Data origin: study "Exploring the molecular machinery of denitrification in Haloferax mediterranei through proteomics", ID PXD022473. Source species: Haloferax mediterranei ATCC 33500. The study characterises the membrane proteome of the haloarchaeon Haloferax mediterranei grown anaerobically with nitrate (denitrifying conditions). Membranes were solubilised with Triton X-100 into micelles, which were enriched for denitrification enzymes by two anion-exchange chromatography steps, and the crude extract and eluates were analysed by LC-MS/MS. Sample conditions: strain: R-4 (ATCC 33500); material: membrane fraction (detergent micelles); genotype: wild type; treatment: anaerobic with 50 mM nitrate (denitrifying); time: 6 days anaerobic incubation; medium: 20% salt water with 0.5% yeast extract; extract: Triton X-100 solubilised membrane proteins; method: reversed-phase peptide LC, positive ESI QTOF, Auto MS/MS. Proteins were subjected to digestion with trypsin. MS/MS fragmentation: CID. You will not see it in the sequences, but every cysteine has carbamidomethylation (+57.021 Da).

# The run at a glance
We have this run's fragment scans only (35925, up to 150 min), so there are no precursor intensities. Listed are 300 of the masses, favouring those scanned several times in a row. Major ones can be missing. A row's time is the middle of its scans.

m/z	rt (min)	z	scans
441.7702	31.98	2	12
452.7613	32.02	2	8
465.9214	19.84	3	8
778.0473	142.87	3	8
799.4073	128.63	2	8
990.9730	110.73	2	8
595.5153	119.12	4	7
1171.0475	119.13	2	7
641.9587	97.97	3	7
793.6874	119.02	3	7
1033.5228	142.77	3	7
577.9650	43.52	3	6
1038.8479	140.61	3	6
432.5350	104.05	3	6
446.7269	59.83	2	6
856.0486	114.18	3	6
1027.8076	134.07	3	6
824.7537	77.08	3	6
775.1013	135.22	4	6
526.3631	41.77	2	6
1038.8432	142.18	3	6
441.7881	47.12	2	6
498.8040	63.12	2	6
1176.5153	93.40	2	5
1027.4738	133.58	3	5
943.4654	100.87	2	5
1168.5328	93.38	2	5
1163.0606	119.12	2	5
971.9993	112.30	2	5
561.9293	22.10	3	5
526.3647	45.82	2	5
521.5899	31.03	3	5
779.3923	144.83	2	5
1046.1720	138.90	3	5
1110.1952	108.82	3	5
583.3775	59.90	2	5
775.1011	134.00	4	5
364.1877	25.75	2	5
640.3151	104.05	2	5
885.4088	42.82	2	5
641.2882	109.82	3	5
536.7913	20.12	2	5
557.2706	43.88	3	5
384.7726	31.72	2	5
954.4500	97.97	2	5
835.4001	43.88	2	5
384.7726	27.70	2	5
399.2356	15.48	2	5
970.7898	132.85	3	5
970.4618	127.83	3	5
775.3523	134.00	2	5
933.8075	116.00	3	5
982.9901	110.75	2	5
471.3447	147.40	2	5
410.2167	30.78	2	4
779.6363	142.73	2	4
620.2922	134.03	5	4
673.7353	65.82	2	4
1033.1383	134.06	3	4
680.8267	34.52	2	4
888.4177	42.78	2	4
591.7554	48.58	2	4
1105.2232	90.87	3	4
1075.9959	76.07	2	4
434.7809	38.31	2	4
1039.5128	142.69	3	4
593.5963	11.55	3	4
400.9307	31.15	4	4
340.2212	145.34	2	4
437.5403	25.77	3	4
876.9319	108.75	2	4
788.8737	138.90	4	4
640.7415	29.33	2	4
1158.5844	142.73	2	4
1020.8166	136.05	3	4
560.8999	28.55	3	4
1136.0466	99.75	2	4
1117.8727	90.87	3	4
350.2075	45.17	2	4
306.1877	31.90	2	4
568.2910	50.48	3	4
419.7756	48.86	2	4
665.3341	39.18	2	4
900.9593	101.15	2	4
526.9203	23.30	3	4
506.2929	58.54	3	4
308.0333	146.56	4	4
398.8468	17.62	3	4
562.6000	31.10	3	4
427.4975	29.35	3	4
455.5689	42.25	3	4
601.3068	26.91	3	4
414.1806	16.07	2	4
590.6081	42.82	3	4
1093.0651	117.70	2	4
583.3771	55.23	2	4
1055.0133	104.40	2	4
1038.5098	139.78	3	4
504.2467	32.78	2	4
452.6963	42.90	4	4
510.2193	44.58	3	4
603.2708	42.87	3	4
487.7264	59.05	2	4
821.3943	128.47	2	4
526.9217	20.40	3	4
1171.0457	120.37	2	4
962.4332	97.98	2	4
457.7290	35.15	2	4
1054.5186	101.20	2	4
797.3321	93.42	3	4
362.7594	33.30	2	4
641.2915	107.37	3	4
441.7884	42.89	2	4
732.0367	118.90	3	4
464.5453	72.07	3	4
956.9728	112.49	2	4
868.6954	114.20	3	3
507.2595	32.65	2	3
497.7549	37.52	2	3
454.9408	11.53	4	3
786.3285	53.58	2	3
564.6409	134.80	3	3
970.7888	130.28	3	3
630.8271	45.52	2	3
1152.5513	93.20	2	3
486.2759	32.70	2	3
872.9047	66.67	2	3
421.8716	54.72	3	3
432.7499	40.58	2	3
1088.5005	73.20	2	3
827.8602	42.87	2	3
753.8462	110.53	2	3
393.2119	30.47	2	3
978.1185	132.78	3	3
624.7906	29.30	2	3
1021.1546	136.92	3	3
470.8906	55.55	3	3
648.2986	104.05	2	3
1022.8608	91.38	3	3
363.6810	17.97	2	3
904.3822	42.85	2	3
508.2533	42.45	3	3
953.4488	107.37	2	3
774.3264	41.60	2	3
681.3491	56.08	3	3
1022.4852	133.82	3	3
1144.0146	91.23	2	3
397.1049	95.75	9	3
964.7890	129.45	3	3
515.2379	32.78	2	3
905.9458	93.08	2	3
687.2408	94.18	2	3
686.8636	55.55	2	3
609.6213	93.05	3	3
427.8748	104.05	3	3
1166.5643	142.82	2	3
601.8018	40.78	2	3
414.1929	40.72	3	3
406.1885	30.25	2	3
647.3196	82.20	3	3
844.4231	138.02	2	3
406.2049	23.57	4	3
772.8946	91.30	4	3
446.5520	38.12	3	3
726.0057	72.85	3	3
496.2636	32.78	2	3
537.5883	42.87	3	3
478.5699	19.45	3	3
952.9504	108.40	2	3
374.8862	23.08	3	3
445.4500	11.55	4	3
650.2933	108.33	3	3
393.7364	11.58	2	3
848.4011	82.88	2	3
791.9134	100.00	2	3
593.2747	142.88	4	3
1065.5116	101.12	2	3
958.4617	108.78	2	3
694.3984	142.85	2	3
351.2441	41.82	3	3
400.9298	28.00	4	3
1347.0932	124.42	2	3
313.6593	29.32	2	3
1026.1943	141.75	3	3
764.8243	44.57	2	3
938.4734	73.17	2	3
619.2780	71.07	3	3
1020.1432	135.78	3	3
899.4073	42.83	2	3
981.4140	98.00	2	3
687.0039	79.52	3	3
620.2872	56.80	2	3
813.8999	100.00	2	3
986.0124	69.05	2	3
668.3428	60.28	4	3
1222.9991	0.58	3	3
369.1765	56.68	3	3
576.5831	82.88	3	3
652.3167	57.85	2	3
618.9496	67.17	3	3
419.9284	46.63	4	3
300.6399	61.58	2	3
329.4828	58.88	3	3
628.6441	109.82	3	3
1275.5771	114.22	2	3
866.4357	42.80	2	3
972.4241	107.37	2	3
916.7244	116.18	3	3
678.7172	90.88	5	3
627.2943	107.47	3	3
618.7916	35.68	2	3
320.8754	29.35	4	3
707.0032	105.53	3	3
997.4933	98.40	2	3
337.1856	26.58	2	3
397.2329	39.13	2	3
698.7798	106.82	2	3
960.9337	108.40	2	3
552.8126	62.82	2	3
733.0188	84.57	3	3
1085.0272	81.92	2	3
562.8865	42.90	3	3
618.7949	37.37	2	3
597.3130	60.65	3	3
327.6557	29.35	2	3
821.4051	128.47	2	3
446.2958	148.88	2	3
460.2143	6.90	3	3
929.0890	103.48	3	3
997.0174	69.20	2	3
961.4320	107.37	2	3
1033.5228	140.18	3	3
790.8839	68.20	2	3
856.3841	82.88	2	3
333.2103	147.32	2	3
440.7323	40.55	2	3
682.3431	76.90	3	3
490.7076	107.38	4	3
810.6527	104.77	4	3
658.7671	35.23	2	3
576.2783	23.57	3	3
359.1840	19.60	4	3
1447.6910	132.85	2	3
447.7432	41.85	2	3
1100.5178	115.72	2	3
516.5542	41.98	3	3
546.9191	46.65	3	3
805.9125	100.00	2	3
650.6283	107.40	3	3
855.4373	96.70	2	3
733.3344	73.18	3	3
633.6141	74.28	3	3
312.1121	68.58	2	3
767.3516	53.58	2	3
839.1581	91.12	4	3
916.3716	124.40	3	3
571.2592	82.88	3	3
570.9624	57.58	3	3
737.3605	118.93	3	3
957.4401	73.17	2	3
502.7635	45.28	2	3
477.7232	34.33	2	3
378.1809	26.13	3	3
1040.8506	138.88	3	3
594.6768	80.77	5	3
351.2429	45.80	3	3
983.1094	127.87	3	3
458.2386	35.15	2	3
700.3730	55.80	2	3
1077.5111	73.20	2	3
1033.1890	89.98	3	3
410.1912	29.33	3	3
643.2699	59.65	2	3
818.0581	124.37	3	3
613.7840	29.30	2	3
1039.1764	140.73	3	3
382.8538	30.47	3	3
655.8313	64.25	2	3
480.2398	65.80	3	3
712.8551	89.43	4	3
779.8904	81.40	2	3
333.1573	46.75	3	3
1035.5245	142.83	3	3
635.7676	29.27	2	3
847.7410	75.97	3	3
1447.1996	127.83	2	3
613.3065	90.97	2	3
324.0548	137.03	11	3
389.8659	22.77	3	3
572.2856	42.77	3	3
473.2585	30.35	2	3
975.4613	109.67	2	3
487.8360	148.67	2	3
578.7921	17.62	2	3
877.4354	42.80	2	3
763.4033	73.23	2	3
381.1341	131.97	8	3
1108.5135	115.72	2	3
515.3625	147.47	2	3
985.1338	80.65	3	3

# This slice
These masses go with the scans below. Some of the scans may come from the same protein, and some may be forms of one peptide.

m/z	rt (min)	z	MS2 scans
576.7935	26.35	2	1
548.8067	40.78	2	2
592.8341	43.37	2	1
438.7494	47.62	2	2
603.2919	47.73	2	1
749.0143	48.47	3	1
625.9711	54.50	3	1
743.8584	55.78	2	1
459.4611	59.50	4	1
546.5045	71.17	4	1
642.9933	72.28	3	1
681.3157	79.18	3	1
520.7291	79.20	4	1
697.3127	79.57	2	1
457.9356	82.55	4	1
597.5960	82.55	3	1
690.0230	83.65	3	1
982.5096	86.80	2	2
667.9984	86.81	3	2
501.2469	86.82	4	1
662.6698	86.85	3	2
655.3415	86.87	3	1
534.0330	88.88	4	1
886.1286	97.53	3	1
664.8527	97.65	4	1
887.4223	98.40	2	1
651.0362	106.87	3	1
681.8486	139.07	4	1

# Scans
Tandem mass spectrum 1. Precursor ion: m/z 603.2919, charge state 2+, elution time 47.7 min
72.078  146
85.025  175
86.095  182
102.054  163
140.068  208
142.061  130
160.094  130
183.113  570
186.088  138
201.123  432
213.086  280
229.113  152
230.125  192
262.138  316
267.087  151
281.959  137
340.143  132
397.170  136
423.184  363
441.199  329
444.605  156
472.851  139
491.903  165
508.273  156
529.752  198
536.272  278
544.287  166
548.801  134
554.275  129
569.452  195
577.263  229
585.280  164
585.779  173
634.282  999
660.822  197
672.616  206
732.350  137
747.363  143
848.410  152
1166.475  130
Peptide matches:
* EVETLGWEDK | confident
Labelled peaks: 634.28 y5; 201.12 a2; 441.20 b4-H2O; 262.14 y2; 577.26 y4; 529.75 y9-H2O^2; 86.10 imm L/I; 102.05 a1; 848.41 y7; 747.36 y6; 554.28 b5-H2O

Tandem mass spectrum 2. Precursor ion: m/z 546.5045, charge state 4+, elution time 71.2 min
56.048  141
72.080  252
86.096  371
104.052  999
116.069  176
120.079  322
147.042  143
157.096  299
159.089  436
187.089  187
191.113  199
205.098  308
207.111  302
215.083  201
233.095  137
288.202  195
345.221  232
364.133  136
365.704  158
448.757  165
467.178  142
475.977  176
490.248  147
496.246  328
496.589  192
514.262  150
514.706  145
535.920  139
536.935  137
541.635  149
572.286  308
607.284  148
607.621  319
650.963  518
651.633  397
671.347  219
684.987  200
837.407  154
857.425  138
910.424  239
Peptide matches:
* MTMFADMRPNEEFHTLGR | fairly confident
Labelled peaks: 104.05 imm M; 650.96 y16^3; 86.10 imm L/I; 496.25 y12^3; 120.08 imm F; 607.62 y15^3+i; 205.10 a2; 910.42 y15^2; 345.22 y3; 215.08 b2-H2O; 365.70 y6^2; 607.28 y15^3; 233.10 b2; 364.13 b3

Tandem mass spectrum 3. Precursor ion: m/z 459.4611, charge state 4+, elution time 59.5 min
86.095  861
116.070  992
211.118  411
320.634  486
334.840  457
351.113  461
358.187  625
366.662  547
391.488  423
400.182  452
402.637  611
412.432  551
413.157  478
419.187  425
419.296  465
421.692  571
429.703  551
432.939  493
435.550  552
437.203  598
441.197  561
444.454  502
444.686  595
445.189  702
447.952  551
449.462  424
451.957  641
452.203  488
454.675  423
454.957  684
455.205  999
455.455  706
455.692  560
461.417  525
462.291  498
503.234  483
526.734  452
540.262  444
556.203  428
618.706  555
Peptide matches: not identified

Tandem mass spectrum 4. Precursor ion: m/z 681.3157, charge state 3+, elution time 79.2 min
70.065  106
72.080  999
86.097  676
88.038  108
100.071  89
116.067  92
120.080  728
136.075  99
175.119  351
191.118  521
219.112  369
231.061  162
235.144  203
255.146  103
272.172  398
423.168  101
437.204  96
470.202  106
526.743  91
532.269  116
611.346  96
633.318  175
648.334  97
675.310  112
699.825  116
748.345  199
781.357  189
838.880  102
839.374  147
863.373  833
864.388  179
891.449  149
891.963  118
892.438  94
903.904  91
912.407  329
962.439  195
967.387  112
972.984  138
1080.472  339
Peptide matches:
* AFFDYHDALVDDTDLER | confident
Labelled peaks: 72.08 imm V; 863.37 y7; 120.08 imm F; 86.10 imm L/I; 191.12 a2; 219.11 b2; 175.12 y1; 1080.47 b9; 912.41 y15^2; 748.35 y6; 962.44 y8; 781.36 y13^2; 633.32 y5; 231.06 internal-DD; 532.27 y4; 699.83 y12^2; 675.31 p-H2O^3; 967.39 b8; 88.04 imm D; 838.88 y14^2; 136.08 imm Y

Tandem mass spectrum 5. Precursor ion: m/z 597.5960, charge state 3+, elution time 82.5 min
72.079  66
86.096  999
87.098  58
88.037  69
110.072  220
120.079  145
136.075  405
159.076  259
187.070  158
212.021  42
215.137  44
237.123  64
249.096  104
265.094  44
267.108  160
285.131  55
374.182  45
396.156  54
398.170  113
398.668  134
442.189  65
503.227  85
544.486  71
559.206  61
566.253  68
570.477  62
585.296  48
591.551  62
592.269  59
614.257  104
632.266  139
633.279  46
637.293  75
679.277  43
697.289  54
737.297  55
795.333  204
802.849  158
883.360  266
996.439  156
Peptide matches:
* DAIEHAMDLYEEHFA | confident
Labelled peaks: 86.10 imm L/I; 136.08 imm Y; 883.36 b8; 159.08 a2; 110.07 imm H; 795.33 y6; 267.11 internal-EH; 802.85 y13^2; 187.07 b2; 996.44 b9; 120.08 imm F; 632.27 y5; 398.17 y6^2; 249.10 internal-EH-H2O; 614.26 y5-H2O; 503.23 y4; 637.29 b6; 566.25 b5; 442.19 b8^2; 237.12 y2; 87.10 imm L/I+i; 737.30 y12-H2O^2; 374.18 y3

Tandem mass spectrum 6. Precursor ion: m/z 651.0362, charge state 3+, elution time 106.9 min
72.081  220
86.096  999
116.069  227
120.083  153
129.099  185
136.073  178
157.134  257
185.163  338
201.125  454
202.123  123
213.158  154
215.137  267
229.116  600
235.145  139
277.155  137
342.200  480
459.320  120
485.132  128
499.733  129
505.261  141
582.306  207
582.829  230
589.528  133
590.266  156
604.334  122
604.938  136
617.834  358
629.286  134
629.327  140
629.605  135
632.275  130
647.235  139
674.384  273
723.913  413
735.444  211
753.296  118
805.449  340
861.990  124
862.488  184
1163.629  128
Peptide matches:
* DLLYVIAGLEEPHGLAIK | fairly confident
Labelled peaks: 86.10 imm L/I; 229.12 b2; 342.20 b3; 201.13 a2; 723.91 y14^2; 617.83 y12^2; 805.45 y15^2; 185.16 internal-VI-CO; 674.38 y13^2; 72.08 imm V; 735.44 y7; 862.49 y16^2+i; 136.07 imm Y; 213.16 internal-VI; 505.26 b4; 1163.63 y11; 861.99 y16^2; 604.33 b5

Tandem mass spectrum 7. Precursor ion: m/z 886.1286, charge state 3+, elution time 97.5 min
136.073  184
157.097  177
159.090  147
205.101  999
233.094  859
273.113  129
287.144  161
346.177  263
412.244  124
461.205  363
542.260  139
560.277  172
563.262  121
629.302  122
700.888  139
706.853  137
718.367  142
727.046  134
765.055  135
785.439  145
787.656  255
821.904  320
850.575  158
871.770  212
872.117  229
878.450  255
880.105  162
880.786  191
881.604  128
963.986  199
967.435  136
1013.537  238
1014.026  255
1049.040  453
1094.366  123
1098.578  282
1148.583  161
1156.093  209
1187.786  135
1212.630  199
Peptide matches:
* TMLDVAVK(carb)LTERPVEVGEDDLQR | tentative
Labelled peaks: 205.10 a2; 233.09 b2; 1049.04 y18^2; 461.21 b4; 821.90 y14^2; 1098.58 y19^2; 346.18 b3; 878.45 y15^2; 1013.54 y17^2; 1156.09 y20^2; 963.99 y16^2; 1212.63 y21^2; 157.10 internal-VG; 560.28 b5; 880.11 p-H2O^3; 700.89 b12^2; 542.26 b5-H2O; 706.85 y12^2

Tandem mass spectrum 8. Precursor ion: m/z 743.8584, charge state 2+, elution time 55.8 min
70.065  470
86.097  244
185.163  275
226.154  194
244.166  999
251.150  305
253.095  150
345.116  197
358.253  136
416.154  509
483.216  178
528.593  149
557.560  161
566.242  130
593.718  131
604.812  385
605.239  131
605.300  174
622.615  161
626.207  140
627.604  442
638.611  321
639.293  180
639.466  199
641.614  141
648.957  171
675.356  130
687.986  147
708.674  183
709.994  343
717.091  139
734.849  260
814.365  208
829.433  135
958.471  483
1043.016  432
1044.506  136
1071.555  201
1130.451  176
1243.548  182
Peptide matches:
* YDHIEDLEDIPK | confident
Labelled peaks: 244.17 y2; 416.15 b3; 958.47 y8; 70.07 imm P; 604.81 y10^2; 251.15 internal-HI; 734.85 p-H2O^2; 86.10 imm L/I; 1071.56 y9; 226.15 y2-H2O; 1243.55 b10; 1130.45 b9; 253.10 internal-DH; 829.43 y7

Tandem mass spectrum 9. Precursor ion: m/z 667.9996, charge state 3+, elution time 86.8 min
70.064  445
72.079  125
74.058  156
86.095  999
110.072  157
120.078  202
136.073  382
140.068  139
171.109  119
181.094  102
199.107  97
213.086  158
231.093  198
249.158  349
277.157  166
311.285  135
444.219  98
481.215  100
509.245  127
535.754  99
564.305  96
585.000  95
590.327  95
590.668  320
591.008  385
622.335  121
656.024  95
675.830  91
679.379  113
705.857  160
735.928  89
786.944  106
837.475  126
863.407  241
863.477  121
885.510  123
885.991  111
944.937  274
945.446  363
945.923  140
Peptide matches: no peptide assigned

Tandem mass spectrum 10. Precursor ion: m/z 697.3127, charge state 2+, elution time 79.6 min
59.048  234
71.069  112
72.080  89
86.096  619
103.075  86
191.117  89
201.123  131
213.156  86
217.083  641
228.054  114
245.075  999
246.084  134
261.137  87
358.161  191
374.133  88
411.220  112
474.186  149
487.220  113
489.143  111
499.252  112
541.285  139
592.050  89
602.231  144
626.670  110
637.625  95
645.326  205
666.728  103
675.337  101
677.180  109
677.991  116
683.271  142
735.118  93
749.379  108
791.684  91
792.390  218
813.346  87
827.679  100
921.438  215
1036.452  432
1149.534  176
Peptide matches:
* DEIDEFFSTYK | confident
Labelled peaks: 245.08 b2; 217.08 a2; 86.10 imm L/I; 1036.45 y8; 792.39 y6; 921.44 y7; 645.33 y5; 358.16 b3; 1149.53 y9; 602.23 b5; 411.22 y3

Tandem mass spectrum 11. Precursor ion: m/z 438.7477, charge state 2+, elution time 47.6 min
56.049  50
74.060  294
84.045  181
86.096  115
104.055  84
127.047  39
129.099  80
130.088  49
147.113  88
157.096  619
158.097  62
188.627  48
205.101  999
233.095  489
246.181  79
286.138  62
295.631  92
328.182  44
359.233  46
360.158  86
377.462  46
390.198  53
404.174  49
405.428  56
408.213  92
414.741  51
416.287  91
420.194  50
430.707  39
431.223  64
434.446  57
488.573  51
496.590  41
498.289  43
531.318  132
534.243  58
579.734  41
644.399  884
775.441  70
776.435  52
Peptide matches:
* TMLDVAVK | confident
Labelled peaks: 205.10 a2; 644.40 y6; 233.10 b2; 74.06 a1; 531.32 y5; 86.10 imm L/I; 416.29 y4; 147.11 y1; 360.16 internal-MLD; 104.06 imm M; 246.18 y2; 775.44 y7; 286.14 internal-DVA; 130.09 y1-NH3

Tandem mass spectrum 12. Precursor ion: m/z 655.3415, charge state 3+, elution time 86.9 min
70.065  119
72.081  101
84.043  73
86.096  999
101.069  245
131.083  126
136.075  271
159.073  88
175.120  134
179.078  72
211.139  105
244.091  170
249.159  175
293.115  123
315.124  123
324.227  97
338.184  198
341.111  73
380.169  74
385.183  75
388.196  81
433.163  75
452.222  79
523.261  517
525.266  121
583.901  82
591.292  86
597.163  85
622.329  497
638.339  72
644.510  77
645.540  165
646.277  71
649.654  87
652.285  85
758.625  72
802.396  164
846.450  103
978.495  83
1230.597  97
Peptide matches:
* IYAEDPLLADQLVANYR | confident
Labelled peaks: 86.10 imm L/I; 523.26 y4; 622.33 y5; 136.08 imm Y; 101.07 imm Q; 338.18 y2; 249.16 a2; 244.09 internal-DQ; 802.40 b7; 175.12 y1; 525.27 y9^2; 70.07 imm P; 846.45 y7-NH3; 72.08 imm V; 324.23 internal-PLL; 649.65 p-NH3^3; 978.50 y8; 452.22 y3; 84.04 imm E-H2O

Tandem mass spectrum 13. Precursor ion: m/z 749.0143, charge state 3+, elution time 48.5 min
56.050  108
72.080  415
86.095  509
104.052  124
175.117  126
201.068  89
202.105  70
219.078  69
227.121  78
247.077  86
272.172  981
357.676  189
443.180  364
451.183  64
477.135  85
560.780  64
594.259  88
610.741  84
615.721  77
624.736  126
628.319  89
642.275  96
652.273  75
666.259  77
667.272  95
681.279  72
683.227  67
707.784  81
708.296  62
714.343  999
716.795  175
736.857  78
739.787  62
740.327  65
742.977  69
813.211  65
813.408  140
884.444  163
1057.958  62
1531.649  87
Peptide matches:
* MDDDGEQDDKVIAVPTEDPR | fairly confident
Labelled peaks: 714.34 y6; 272.17 y2; 86.10 imm L/I; 72.08 imm V; 357.68 y6^2; 716.80 b13^2; 884.44 y8; 813.41 y7; 624.74 b11^2; 175.12 y1; 104.05 imm M; 1531.65 b14; 247.08 b2; 477.14 b4; 707.78 b13-H2O^2; 615.72 b11-H2O^2; 681.28 b12^2; 219.08 a2; 708.30 b13-NH3^2

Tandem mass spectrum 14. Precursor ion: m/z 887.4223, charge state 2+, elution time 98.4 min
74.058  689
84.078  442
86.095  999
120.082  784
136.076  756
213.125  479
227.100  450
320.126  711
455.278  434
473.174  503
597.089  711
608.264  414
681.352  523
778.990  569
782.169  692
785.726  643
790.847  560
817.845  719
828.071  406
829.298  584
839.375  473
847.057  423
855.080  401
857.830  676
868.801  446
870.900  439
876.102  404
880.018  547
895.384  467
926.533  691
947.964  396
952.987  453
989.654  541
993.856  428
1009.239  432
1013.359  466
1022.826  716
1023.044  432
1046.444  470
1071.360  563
Peptide matches:
* (pyro)-QLRDEIDEFFSTYK | tentative
Labelled peaks: 86.10 imm L/I; 120.08 imm F; 136.08 imm Y; 608.26 b5-NH3

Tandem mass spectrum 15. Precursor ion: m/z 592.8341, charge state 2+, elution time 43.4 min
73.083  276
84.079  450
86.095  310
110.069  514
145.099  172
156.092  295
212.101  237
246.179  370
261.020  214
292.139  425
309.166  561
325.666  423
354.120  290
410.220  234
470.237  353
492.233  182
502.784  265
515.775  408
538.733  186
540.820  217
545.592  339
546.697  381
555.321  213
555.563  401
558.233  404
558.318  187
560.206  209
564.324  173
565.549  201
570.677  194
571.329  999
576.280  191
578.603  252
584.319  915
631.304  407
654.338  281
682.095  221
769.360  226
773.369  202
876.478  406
Peptide matches:
* HK(carb)TMLDVAVK | leaning
* (carb)-HKTMLDVAVK | doubtful
The doubt is over which residue is modified.
Labelled peaks, taking the likeliest candidate: 584.32 p-NH3^2; 309.17 b2; 110.07 imm H; 84.08 imm K-NH3; 292.14 b2-NH3; 515.78 y9-NH3^2; 876.48 y8; 246.18 y2; 470.24 b8^2; 86.10 imm L/I; 654.34 b5; 410.22 b3; 769.36 b6

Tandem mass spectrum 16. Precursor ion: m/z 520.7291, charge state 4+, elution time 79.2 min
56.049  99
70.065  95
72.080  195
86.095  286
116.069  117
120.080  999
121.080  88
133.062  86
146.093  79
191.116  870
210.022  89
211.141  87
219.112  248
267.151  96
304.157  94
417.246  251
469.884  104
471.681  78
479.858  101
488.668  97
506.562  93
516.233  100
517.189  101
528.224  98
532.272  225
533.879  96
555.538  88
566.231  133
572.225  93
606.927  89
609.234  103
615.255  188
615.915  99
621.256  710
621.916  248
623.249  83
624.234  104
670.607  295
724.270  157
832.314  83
Peptide matches: unidentified

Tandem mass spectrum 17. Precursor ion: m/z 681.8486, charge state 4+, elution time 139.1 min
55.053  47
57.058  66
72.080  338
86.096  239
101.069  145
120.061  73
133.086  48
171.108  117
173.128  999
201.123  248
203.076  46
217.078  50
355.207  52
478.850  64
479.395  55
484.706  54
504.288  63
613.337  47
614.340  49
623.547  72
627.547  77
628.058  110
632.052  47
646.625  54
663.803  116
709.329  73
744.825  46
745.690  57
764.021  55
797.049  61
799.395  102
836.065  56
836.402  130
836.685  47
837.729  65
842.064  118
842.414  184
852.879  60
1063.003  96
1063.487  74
Peptide matches: unidentified

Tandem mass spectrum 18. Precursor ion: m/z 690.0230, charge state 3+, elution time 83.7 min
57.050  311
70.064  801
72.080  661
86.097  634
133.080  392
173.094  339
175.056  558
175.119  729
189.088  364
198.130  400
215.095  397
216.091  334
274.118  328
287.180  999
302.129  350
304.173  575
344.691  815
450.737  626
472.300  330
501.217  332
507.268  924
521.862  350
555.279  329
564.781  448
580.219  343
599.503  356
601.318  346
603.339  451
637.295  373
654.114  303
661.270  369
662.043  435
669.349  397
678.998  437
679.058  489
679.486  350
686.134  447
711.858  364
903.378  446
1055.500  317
Peptide matches:
* RFPVPDLDDLPDDLRER | fairly confident
Labelled peaks: 287.18 y4^2; 507.27 y8^2; 344.69 y5^2; 70.06 imm P; 175.12 y1; 72.08 imm V; 86.10 imm L/I; 450.74 y7^2; 304.17 b2; 564.78 y9^2; 1055.50 b9

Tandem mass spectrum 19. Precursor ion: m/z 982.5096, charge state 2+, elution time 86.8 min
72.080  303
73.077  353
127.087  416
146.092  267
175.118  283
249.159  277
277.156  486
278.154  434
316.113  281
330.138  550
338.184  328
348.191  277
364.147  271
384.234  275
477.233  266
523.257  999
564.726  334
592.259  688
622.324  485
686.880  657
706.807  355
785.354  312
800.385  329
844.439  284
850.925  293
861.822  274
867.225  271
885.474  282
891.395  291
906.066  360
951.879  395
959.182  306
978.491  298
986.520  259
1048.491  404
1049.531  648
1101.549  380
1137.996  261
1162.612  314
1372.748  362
The same neutral mass as scan 12, at another charge and at about the same time. The peaks in common include scan 12's y1, y2, y4, y5 and y8.
Peptide matches:
* IYAEDPLLADQLVANYR | confident
Labelled peaks: 523.26 y4; 592.26 b5; 686.88 y12^2; 1049.53 y9; 277.16 b2; 622.32 y5; 1101.55 b10; 1372.75 y12; 338.18 y2; 1162.61 y10; 72.08 imm V; 978.49 y8; 844.44 y15^2; 175.12 y1; 316.11 internal-AED; 249.16 a2; 348.19 b3; 364.15 internal-YAE; 477.23 b4; 986.52 b9

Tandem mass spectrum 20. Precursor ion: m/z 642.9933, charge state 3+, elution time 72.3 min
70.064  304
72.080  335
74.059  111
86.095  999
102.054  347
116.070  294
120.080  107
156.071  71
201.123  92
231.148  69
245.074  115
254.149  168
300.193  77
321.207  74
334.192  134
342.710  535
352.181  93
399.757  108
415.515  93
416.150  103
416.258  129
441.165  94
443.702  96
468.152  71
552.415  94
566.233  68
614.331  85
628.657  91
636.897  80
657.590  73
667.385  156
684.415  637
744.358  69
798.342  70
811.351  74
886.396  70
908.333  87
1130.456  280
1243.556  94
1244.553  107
Peptide matches:
* YDHIEDLEDIPK(carb)QLR | tentative
Labelled peaks: 86.10 imm L/I; 684.42 y5; 342.71 y5^2; 102.05 imm E; 70.06 imm P; 1130.46 b9; 667.39 y5-NH3; 334.19 y5-NH3^2; 416.26 y3; 245.07 internal-ED; 1244.55 b10+i; 416.15 b3; 443.70 b7^2; 1243.56 b10; 886.40 b7

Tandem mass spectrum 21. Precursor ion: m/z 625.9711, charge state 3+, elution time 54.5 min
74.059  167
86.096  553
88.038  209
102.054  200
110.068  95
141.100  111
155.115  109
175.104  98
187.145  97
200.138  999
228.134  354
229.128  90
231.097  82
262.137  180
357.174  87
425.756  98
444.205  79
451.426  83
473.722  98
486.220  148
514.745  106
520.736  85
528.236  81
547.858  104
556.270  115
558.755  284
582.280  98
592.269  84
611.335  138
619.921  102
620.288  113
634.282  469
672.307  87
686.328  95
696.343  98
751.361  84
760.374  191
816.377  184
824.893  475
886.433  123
Peptide matches:
* NLEEGKEVETLGWEDK | fairly confident
Labelled peaks: 200.14 a2; 86.10 imm L/I; 824.89 y14^2; 634.28 y5; 228.13 b2; 88.04 imm D; 102.05 imm E; 760.37 y13^2; 816.38 y14-NH3^2; 262.14 y2; 74.06 y1^2; 486.22 b4; 556.27 b10-H2O^2; 620.29 p-NH3^3; 514.75 b9^2; 357.17 b3; 751.36 y13-H2O^2; 231.10 internal-ET; 444.21 internal-EEGK

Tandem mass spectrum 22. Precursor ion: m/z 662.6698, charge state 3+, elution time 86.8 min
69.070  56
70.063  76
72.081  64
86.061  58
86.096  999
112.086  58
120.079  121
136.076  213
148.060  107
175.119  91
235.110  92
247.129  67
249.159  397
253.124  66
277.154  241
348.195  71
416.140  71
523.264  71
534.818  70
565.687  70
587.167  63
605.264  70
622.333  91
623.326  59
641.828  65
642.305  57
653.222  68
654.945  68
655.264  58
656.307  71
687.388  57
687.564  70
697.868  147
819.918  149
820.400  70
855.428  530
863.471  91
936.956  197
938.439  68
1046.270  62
Against scan 19, the neutral mass is about 21.98 Da heavier. The peaks in common include scan 19's b2, b3, y1, y4 and y5. Shifted by that mass, divided by the ion's charge: that scan's y12^2 to 697.87, y15^2 to 855.43.
Peptide matches:
* IYAEDPLLADQLVANYR with a sodium ion in place of a proton (+21.982 Da); the site is not settled | fairly confident
Labelled peaks: 86.10 imm L/I; 855.43 y15^2; 249.16 a2; 277.15 b2; 136.08 imm Y; 936.96 y16^2; 819.92 y14^2; 697.87 y12^2; 235.11 internal-YA; 175.12 y1; 863.47 y7; 622.33 y5; 70.06 imm P; 348.20 b3; 523.26 y4; 72.08 imm V; 112.09 imm R-NH3

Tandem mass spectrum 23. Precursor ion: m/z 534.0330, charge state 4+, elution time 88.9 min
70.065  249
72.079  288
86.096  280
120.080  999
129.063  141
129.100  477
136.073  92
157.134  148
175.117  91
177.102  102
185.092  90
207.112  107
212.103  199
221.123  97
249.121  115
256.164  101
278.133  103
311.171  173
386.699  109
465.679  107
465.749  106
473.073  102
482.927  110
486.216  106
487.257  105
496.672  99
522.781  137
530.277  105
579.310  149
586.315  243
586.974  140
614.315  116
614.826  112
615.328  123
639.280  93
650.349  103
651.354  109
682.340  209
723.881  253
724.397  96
Peptide matches:
* AGFTPNVFAALAYKPSHWR | confident
Labelled peaks: 120.08 imm F; 72.08 imm V; 86.10 imm L/I; 723.88 y12^2; 70.07 imm P; 586.32 y15^3; 682.34 y5; 212.10 internal-PN; 311.17 internal-PNV; 579.31 y9^2; 522.78 y8^2; 615.33 y10^2+i; 249.12 internal-FT; 614.83 y10^2; 482.93 y12^3; 487.26 y7^2; 650.35 y11^2; 256.16 internal-AAL; 136.07 imm Y; 175.12 y1; 185.09 internal-PS

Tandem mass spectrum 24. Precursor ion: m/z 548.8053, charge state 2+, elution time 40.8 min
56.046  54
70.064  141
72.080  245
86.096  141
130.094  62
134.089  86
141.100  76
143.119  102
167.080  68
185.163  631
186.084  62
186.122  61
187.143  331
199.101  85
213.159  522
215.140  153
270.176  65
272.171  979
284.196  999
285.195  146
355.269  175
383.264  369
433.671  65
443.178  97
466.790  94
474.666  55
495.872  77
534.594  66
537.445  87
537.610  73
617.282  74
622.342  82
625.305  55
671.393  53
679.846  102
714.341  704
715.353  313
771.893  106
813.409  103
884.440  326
Against scan 13, the neutral mass is about 1148.43 Da lighter. Shared peaks include that scan's y2, y6, y7 and y8.
Peptide matches:
* VIAVPTEDPR | confident
Labelled peaks: 284.20 b3; 272.17 y2; 714.34 y6; 185.16 a2; 213.16 b2; 383.26 b4; 884.44 y8; 72.08 imm V; 355.27 a4; 86.10 imm L/I; 70.06 imm P; 813.41 y7; 443.18 internal-PTED; 617.28 y5

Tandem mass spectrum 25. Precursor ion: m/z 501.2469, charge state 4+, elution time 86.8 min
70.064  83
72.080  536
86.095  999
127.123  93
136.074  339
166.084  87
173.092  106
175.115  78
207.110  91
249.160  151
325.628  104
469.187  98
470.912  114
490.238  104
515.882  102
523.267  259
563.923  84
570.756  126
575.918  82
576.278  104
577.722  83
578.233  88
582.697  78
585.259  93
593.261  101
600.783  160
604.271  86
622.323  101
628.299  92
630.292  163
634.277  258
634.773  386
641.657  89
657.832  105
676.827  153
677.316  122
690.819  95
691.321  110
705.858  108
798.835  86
Peptide matches:
* IYAEDPLLADQLVANYR, carrying a calcium ion in place of two protons (+37.947 Da) at an undetermined site | tentative
Labelled peaks: 86.10 imm L/I; 72.08 imm V; 136.07 imm Y; 523.27 y4; 600.78 y10^2; 249.16 a2; 705.86 y12^2; 622.32 y5; 70.06 imm P

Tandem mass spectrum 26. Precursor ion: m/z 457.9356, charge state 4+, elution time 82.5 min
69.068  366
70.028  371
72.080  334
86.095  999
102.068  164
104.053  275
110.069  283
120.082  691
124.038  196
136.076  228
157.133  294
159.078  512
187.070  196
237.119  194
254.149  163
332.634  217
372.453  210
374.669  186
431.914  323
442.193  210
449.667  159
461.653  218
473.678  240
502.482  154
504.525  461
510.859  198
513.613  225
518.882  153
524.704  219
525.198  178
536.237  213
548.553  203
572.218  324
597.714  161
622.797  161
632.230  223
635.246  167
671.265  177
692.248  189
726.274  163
Peptide matches: unknown

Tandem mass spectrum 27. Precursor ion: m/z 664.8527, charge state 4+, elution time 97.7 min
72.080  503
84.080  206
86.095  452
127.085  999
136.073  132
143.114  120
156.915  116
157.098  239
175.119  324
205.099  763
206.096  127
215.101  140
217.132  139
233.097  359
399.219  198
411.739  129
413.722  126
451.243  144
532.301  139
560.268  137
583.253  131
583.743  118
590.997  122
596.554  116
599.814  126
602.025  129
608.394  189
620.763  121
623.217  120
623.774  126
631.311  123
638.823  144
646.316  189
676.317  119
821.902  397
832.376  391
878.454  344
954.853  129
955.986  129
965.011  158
Peptide matches:
* TMLDVAVK(carb)LTERPVEVGEDDLQR | tentative
Labelled peaks: 205.10 a2; 72.08 imm V; 86.10 imm L/I; 821.90 y14^2; 832.38 y7; 233.10 b2; 878.45 y15^2; 175.12 y1; 157.10 internal-VG; 646.32 y5; 451.24 b8^2; 215.10 internal-DV; 560.27 b5; 631.31 b6

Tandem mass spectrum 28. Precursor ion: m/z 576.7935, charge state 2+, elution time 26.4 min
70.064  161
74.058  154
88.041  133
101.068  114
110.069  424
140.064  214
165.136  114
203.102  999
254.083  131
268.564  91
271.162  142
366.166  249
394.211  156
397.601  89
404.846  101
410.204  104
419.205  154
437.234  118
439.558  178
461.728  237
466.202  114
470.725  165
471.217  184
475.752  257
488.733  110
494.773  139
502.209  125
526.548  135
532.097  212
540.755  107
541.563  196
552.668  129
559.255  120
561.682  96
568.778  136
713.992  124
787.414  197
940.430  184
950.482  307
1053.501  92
Peptide matches:
* VLHSNVHYPS | doubtful
Labelled peaks: 203.10 y2; 110.07 imm H; 950.48 b8; 475.75 b8^2; 366.17 y3; 787.41 b7; 940.43 y8; 470.73 y8^2; 70.06 imm P; 394.21 b7^2; 88.04 y1-H2O; 1053.50 y9

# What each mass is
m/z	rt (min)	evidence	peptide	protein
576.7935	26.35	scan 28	VLHSNVHYPS (only a guess)	ppa, if the peptide is right
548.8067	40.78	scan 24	VIAVPTEDPR	ppa
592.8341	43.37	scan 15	HK(carb)TMLDVAVK (site uncertain)	Alkylhydroperoxidase (I3R3Z2)
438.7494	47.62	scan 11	TMLDVAVK	Alkylhydroperoxidase (I3R3Z2)
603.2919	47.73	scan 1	EVETLGWEDK	ppa
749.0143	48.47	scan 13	MDDDGEQDDKVIAVPTEDPR	ppa
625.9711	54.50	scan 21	NLEEGKEVETLGWEDK	ppa
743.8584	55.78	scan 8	YDHIEDLEDIPK	ppa
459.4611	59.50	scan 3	unlabelled	-
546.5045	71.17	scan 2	MTMFADMRPNEEFHTLGR	Alkylhydroperoxidase (I3R3Z2)
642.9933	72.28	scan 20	YDHIEDLEDIPK(carb)QLR (only a guess)	ppa, if the peptide is right
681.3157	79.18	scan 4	AFFDYHDALVDDTDLER	Alkylhydroperoxidase (I3R3Z2)
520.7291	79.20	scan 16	unlabelled	-
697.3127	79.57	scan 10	DEIDEFFSTYK	ppa
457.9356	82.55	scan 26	unlabelled	-
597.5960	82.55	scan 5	DAIEHAMDLYEEHFA	ppa
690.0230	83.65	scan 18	RFPVPDLDDLPDDLRER	Alkylhydroperoxidase (I3R3Z2)
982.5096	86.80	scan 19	IYAEDPLLADQLVANYR	Alkylhydroperoxidase (I3R3Z2)
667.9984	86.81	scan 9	unlabelled	-
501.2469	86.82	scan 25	IYAEDPLLADQLVANYR and a calcium ion in place of two protons (+37.947 Da), position not fixed by the fragments (only a guess)	Alkylhydroperoxidase (I3R3Z2), if the peptide is right
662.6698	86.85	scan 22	IYAEDPLLADQLVANYR and a sodium ion in place of a proton (+21.982 Da), position not fixed by the fragments	Alkylhydroperoxidase (I3R3Z2)
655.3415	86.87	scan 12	IYAEDPLLADQLVANYR	Alkylhydroperoxidase (I3R3Z2)
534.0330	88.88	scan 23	AGFTPNVFAALAYKPSHWR	Alkylhydroperoxidase (I3R3Z2)
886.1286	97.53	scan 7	TMLDVAVK(carb)LTERPVEVGEDDLQR (only a guess)	Alkylhydroperoxidase (I3R3Z2), if the peptide is right
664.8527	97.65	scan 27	TMLDVAVK(carb)LTERPVEVGEDDLQR (only a guess)	Alkylhydroperoxidase (I3R3Z2), if the peptide is right
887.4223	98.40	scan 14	(pyro)-QLRDEIDEFFSTYK (uncertain)	ppa, if the peptide is right
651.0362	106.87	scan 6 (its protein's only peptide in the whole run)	DLLYVIAGLEEPHGLAIK	DNA binding domain-containing protein (I3R8H3) (rests on one peptide)
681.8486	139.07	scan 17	unlabelled	-

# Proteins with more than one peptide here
- Scans 1, 5, 8, 10, 13, 21 and 24: 7 peptides of Inorganic pyrophosphatase (ppa, I3R2F0). These scans cover residues 97-128, 132-158 and 163-177 of its 177 residues. Scans 14, 20 and 28 may belong here too.
- Scans 2, 4, 11, 12, 15, 18, 19, 22 and 23: 7 peptides of Alkylhydroperoxidase (HFX_1239, I3R3Z2). These scans cover residues 8-24, 32-67, 96-112, 120-129 and 171-188 of its 193 residues. Scans 7, 25 and 27 may belong here too.